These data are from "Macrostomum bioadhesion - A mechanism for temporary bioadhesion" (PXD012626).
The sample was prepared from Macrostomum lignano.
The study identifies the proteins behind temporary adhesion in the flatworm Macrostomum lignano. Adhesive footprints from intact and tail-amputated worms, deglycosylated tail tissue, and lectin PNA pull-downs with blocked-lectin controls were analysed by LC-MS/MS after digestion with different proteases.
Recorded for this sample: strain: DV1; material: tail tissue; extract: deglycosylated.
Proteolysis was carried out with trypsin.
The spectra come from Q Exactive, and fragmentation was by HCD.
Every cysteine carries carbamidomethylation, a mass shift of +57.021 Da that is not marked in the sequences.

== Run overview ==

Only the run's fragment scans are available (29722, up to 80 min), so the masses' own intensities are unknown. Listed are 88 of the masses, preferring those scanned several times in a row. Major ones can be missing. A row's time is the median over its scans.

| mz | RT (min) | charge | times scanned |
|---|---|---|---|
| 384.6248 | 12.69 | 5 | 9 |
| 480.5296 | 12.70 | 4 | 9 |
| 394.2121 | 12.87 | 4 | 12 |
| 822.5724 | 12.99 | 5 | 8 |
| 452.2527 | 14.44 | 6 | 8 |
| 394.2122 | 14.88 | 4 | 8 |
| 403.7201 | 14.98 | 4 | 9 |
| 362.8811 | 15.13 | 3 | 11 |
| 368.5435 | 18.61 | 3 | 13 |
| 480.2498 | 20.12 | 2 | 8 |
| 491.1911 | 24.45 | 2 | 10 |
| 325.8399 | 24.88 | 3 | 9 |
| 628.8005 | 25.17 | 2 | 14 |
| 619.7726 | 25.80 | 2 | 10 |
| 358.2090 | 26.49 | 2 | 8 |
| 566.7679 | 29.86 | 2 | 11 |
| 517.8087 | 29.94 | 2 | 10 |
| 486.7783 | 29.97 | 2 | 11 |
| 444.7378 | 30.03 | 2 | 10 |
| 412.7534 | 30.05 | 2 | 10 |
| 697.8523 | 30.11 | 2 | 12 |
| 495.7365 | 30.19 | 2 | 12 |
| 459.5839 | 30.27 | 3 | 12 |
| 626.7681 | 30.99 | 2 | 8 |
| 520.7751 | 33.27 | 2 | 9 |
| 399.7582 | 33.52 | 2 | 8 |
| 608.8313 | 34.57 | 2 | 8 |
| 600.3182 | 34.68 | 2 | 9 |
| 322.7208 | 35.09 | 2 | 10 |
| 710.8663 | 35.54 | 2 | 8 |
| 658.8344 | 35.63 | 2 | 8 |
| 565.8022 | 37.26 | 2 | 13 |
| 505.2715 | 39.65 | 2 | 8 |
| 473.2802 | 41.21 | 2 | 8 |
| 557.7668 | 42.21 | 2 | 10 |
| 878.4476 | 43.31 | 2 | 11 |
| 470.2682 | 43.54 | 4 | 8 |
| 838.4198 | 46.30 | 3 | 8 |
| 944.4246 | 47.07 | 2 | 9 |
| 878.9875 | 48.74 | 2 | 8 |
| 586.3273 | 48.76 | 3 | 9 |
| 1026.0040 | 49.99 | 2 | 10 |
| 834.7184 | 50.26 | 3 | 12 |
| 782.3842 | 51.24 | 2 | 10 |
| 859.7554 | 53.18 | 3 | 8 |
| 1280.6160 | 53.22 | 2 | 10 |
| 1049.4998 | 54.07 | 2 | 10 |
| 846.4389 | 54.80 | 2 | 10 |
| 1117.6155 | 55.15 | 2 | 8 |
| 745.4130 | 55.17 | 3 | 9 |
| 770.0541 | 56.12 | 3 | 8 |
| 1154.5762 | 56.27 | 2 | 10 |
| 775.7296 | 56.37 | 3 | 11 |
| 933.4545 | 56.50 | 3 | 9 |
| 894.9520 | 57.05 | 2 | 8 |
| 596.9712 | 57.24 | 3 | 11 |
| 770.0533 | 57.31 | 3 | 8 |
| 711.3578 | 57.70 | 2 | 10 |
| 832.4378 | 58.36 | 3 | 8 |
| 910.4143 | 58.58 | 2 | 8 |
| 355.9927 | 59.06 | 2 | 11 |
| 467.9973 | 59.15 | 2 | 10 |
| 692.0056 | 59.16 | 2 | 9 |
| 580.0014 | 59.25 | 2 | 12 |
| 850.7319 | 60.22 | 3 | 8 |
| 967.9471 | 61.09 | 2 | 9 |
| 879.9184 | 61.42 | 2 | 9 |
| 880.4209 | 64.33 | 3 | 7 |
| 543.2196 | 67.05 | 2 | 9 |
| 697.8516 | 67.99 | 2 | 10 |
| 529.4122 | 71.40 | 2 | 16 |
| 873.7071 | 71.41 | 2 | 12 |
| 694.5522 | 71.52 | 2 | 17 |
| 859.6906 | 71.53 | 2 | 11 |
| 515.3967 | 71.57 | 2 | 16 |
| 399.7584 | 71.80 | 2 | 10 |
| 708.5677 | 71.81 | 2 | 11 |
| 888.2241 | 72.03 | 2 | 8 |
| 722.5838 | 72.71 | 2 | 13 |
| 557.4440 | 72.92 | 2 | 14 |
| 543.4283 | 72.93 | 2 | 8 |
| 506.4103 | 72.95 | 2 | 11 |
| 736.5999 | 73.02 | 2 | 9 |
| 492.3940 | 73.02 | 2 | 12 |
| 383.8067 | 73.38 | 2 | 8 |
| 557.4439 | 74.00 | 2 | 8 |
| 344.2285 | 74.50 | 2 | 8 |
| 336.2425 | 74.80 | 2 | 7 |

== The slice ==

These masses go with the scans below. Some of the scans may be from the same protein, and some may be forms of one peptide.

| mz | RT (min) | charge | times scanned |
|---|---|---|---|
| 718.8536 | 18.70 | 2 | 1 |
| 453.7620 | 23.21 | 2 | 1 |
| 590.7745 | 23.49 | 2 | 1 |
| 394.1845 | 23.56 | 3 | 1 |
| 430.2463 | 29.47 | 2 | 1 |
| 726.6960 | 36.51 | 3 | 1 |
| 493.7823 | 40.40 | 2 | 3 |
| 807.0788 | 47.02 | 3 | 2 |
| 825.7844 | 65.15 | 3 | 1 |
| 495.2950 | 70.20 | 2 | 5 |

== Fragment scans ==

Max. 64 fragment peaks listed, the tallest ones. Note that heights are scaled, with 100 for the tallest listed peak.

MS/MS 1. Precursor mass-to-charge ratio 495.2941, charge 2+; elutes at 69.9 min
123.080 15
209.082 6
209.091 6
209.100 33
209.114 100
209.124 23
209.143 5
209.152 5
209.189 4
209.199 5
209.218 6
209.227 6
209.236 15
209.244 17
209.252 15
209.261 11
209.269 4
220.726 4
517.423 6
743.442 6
Best hit: no confident match

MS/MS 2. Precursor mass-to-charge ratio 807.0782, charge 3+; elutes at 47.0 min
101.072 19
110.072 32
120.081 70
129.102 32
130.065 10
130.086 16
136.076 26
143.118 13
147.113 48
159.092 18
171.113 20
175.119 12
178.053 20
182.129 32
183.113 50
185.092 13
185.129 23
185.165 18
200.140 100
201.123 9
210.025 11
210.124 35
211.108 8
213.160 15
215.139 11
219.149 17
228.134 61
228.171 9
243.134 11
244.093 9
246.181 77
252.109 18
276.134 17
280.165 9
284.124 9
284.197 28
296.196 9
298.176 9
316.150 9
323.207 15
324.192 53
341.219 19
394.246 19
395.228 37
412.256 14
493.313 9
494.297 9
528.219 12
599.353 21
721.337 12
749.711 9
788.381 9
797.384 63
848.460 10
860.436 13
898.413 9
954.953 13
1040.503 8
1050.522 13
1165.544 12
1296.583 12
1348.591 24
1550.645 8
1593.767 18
Best hit: QVIAVLSDPSLMDSDRYPADVK
Assignment confidence: 99%
From: alanine transaminase (A0A1I8HB54)
Fragment assignments: a1 101.072, y1-H2O 129.102, y1-NH3 130.086, immonium Y 136.076, int. AV-CO 143.118, y1 147.113, int. AV 171.113, int. LS-H2O 183.113, int. PS 185.092, int. IA 185.129, int. VI-CO 185.165, a2 200.140, int. LS 201.123, b2-H2O 210.124, b2-NH3 211.108, int. VI 213.160, b2 228.134, y2-H2O 228.171, y2 246.181, int. PSL-H2O 280.165, int. PAD 284.124, int. VIA 284.197, int. PSL 298.176, int. LSD 316.150, b3-H2O 323.207, b3-NH3 324.192, b3 341.219, b4-H2O 394.246, b4-NH3 395.228, b4 412.256, b5-H2O 493.313, b5-NH3 494.297, y14-H2O(2+) 788.381, y14(2+) 797.384, y7 848.460, y16(2+) 898.413, y17(2+) 954.953, y9 1050.522, y10 1165.544, y11 1296.583, y14 1593.767

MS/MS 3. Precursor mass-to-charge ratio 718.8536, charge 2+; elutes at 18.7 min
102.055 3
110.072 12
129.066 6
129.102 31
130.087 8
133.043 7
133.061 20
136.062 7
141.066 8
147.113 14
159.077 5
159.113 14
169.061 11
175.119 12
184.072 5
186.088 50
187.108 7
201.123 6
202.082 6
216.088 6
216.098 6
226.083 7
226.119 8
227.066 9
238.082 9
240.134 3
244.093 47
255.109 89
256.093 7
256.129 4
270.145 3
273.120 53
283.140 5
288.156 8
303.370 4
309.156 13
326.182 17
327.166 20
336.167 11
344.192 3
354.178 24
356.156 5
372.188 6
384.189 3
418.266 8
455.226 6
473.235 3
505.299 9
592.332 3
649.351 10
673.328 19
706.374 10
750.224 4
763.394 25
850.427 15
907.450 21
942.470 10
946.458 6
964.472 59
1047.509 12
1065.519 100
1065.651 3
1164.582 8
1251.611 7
Best hit: ANSVTGGSGGGSSGTIK
Assignment confidence: 99%
From: Cleavage and polyadenylation specificity factor subunit 6 (BOX15_Mlig004238g1, A0A267E667)
Fragment assignments: y1-H2O 129.102, y1-NH3 130.087, int. TG-H2O 141.066, y1 147.113, int. TG 159.077, int. SV-CO 159.113, b2-NH3 169.061, int. NS-H2O 184.072, b2 186.088, int. SV 187.108, int. VT 201.123, int. NS 202.082, int. TGG 216.098, b3-H2O 255.109, b3-NH3 256.093, int. SVT-H2O 270.145, b3 273.120, int. SVT 288.156, a4 344.192, b4-H2O 354.178, b4 372.188, y4 418.266, b5-H2O 455.226, b5 473.235, y5 505.299, y6 592.332, y7 649.351, y8 706.374, y9 763.394, y10 850.427, y11 907.450, y12-H2O 946.458, y12 964.472, y13-H2O 1047.509, y13 1065.519, y14 1164.582, y15 1251.611

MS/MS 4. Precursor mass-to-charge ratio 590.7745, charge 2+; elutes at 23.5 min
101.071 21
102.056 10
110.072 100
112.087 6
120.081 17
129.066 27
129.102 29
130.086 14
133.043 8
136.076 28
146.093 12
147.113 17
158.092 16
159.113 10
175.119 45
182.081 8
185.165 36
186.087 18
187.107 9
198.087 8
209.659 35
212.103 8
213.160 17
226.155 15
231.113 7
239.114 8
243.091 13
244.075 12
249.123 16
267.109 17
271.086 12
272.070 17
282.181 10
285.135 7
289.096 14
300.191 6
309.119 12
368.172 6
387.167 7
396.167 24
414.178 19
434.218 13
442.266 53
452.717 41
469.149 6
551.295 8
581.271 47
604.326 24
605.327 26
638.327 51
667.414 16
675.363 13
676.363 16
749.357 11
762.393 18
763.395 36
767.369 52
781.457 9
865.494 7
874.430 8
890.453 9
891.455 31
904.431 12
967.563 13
Best hit: EFHESYVNR
Assignment confidence: 99%
From: alanine transaminase (A0A1I8HB54)
Fragment assignments: a1 102.056, immonium H 110.072, immonium R-NH3 112.087, immonium F 120.081, immonium Y 136.076, y1-NH3 158.092, y1 175.119, a2 249.123, b3-H2O 396.167, b3 414.178, y7(2+) 452.717, y4 551.295, y5 638.327, y6-H2O 749.357, y6 767.369, y7 904.431

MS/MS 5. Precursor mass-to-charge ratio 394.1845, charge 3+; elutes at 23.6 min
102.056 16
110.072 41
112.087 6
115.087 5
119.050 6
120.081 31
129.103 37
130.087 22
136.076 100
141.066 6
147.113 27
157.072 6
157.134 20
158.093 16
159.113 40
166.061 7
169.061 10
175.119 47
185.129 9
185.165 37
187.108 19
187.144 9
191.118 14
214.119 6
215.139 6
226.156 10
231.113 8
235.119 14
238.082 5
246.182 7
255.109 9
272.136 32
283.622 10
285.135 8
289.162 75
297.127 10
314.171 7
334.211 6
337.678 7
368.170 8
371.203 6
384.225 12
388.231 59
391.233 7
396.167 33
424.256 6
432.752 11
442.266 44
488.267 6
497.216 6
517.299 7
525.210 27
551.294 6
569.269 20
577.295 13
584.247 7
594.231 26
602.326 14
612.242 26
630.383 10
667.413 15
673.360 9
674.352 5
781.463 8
Best hit: EFHESYVNR
Assignment confidence: 99%
From: alanine transaminase (A0A1I8HB54)
Fragment assignments: a1 102.056, immonium H 110.072, immonium R-NH3 112.087, immonium F 120.081, immonium Y 136.076, y1-NH3 158.093, y1 175.119, int. VN 214.119, y2-NH3 272.136, int. FH 285.135, y2 289.162, y3-NH3 371.203, y3 388.231, b3-H2O 396.167, b4-H2O 525.210, y4 551.294, b5-H2O 612.242

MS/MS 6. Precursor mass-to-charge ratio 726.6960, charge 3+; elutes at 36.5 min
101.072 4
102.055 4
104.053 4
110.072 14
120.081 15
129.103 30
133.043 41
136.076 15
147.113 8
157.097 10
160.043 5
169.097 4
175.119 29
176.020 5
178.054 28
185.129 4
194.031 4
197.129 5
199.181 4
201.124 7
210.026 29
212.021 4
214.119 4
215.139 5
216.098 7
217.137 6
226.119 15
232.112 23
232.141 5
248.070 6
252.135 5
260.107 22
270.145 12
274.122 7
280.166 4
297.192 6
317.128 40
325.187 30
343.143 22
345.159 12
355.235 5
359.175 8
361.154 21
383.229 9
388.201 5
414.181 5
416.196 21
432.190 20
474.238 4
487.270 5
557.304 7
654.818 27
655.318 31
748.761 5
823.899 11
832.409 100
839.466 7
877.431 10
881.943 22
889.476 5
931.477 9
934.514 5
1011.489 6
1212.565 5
Best hit: GVCVVPGSGFGQRPGTYHFR
Assignment confidence: 90%
From: alanine transaminase (A0A1I8HB54)
Fragment assignments: immonium Q 101.072, immonium H 110.072, immonium F 120.081, a2 129.103, immonium C(cam) 133.043, immonium Y 136.076, b2 157.097, y1 175.119, b3 317.128, int. VCV 359.175, a4 388.201, b4 416.196, y15-NH3(2+) 823.899, y15(2+) 832.409, y7 877.431, y16(2+) 881.943, y17(2+) 931.477, y18(2+) 1011.489

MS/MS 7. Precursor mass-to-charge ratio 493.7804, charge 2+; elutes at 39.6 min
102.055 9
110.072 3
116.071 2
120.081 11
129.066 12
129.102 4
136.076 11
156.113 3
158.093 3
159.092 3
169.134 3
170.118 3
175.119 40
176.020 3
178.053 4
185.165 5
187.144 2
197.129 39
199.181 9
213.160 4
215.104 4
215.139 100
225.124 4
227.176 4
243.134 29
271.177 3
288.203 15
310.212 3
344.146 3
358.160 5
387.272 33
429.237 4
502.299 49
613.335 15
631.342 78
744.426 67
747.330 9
Best hit: EIIEDVIR
Assignment confidence: 99%
From: alanine transaminase (A0A1I8HB54)
Fragment assignments: a1 102.055, y1-NH3 158.093, y1 175.119, int. VI-CO 185.165, int. II-CO 199.181, int. VI 213.160, int. DV 215.104, a2 215.139, b2-H2O 225.124, int. II 227.176, b2 243.134, y2-NH3 271.177, y2 288.203, int. EDV 344.146, int. IED 358.160, y3 387.272, y4 502.299, y5-H2O 613.335, y5 631.342, y6 744.426

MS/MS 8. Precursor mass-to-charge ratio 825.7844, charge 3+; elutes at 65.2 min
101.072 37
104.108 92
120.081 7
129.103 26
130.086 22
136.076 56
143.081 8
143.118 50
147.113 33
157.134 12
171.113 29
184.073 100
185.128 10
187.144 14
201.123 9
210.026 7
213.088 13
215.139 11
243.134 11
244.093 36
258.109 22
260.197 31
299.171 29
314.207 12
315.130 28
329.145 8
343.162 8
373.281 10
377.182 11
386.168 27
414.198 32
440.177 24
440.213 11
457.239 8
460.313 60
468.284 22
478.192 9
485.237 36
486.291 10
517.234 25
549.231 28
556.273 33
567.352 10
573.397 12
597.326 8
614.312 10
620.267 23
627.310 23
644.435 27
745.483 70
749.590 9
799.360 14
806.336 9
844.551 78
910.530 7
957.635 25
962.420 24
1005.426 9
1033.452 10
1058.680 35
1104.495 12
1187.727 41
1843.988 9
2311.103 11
Best hit: AVQDAAAGDYAAAIETLVTAISLIK
Assignment confidence: 99%
From: Cleavage and polyadenylation specificity factor subunit 6 (BOX15_Mlig004238g1, A0A267E667)
Fragment assignments: immonium Q 101.072, y1-H2O 129.103, y1-NH3 130.086, immonium Y 136.076, int. AA 143.081, a2 143.118, y1 147.113, int. AI-CO 157.134, b2 171.113, int. AI 185.128, y3(2+) 187.144, int. VT 201.123, int. TL 215.139, int. IE 243.134, int. QD 244.093, int. DAA 258.109, y2 260.197, b3 299.171, y6-NH3(2+) 314.207, int. QDA 315.130, int. DAAA 329.145, int. VQD 343.162, y3 373.281, int. YAAA 377.182, int. QDAA 386.168, b4 414.198, a5 457.239, y4 460.313, b5 485.237, b6 556.273, y5 573.397, b7 627.310, y6 644.435, y7 745.483, b9 799.360, y8 844.551, y9 957.635, b10 962.420, b11 1033.452, y10 1058.680, b12 1104.495, y11 1187.727

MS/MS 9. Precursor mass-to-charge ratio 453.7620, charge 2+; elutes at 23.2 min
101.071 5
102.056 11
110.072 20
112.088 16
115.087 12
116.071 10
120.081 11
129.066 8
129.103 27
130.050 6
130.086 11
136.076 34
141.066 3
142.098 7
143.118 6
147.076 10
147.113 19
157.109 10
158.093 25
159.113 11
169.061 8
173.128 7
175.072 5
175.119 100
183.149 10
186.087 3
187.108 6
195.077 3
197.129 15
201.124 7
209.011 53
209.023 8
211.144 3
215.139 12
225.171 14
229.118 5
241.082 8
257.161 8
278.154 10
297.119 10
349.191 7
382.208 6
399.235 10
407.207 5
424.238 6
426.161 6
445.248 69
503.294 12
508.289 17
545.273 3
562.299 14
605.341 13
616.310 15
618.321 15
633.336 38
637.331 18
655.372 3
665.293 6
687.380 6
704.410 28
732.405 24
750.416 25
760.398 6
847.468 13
Best hit: RLEYAVR
Assignment confidence: 99%
From: alanine transaminase (A0A1I8HB54)
Fragment assignments: immonium E 102.056, immonium R-NH3 112.088, immonium Y 136.076, y1-H2O 157.109, y1-NH3 158.093, y1 175.119, y2-NH3 257.161, b3-NH3 382.208, b3 399.235, parent-NH3(2+) 445.248, y4 508.289, b4-NH3 545.273, b4 562.299, a5 605.341, b5-NH3 616.310, b5 633.336, y5 637.331, a6 704.410, b6 732.405, y6 750.416

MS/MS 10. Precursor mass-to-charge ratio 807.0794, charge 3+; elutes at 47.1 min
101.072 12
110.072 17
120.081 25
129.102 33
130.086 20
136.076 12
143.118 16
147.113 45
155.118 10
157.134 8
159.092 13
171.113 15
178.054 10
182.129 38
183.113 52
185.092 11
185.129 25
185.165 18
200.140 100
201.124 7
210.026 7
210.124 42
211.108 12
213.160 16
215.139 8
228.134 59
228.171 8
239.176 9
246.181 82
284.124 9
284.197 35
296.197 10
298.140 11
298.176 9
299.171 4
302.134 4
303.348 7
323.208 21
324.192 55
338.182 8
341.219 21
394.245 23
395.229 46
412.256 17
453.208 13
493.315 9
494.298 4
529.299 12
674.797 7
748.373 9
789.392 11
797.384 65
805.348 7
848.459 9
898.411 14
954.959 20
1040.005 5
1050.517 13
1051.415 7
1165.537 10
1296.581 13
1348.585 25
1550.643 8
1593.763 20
The same precursor as scan 2 and at about the same time. Recurring here: that scan's y7, y9, y10, y11, y14, y14(2+), y16(2+) and y17(2+).
Best hit: QVIAVLSDPSLMDSDRYPADVK
Assignment confidence: 99%
From: alanine transaminase (A0A1I8HB54)
Fragment assignments: a1 101.072, y1-H2O 129.102, y1-NH3 130.086, immonium Y 136.076, int. AV-CO 143.118, y1 147.113, int. IA-CO 157.134, int. AV 171.113, int. LS-H2O 183.113, int. PS 185.092, int. IA 185.129, int. VI-CO 185.165, a2 200.140, int. LS 201.124, b2-H2O 210.124, b2-NH3 211.108, int. VI 213.160, b2 228.134, y2-H2O 228.171, y2 246.181, int. PAD 284.124, int. VIA 284.197, int. PSL 298.176, b3-H2O 323.208, b3-NH3 324.192, b3 341.219, b4-H2O 394.245, b4-NH3 395.229, b4 412.256, b5-H2O 493.315, b5-NH3 494.298, y5 529.299, y14(2+) 797.384, y7 848.459, y16(2+) 898.411, y17(2+) 954.959, y19(2+) 1040.005, y9 1050.517, y10 1165.537, y11 1296.581, y14 1593.763

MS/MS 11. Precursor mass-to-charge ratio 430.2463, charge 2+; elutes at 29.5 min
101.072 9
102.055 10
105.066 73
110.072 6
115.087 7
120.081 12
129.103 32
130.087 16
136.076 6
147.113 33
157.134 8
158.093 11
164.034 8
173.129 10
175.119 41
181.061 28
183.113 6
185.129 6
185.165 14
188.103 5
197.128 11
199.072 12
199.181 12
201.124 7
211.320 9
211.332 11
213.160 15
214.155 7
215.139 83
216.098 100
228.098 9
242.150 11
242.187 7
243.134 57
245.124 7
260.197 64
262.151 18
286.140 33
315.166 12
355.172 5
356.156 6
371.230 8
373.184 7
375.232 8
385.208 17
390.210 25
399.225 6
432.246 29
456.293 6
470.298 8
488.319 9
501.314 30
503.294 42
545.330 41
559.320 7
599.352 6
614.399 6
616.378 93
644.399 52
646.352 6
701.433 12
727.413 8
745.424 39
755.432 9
Best hit: SQVLGDLK
Assignment confidence: 75%
From: alanine transaminase (A0A1I8HB54), if the peptide is right
Fragment assignments: immonium Q 101.072, y1-H2O 129.103, y1-NH3 130.087, y1 147.113, a2 188.103, b2-NH3 199.072, b2 216.098, y2-H2O 242.187, y2 260.197, int. LGD 286.140, b3 315.166, int. VLGD 385.208, int. LGDL 399.225, y4 432.246, y5 545.330, y6 644.399, y7-NH3 755.432

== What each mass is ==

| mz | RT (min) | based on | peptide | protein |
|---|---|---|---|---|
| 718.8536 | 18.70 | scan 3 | ANSVTGGSGGGSSGTIK | Cleavage and polyadenylation specificity factor subunit 6 (A0A267E667) |
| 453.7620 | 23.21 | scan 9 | RLEYAVR | alanine transaminase (A0A1I8HB54) |
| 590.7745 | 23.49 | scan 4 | EFHESYVNR | alanine transaminase (A0A1I8HB54) |
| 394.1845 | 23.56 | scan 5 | EFHESYVNR | alanine transaminase (A0A1I8HB54) |
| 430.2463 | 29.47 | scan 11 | SQVLGDLK (uncertain) | alanine transaminase (A0A1I8HB54), if the peptide is right |
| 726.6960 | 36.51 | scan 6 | GVCVVPGSGFGQRPGTYHFR | alanine transaminase (A0A1I8HB54) |
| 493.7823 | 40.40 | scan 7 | EIIEDVIR | alanine transaminase (A0A1I8HB54) |
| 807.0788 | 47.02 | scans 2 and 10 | QVIAVLSDPSLMDSDRYPADVK | alanine transaminase (A0A1I8HB54) |
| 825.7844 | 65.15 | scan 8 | AVQDAAAGDYAAAIETLVTAISLIK | Cleavage and polyadenylation specificity factor subunit 6 (A0A267E667) |
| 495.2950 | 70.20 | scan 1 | unknown | - |

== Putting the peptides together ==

- Scans 2, 4, 5, 6, 7, 9 and 10: 5 peptides of alanine transaminase (A0A1I8HB54). These scans cover residues 439-458, 500-506, 552-573, 721-728 and 954-962 of its 964 residues. Scan 11 may belong here too.
- Scans 3 and 8: 2 peptides of Cleavage and polyadenylation specificity factor subunit 6 (BOX15_Mlig004238g1, A0A267E667). These scans cover residues 72-88 and 541-565 of its 684 residues.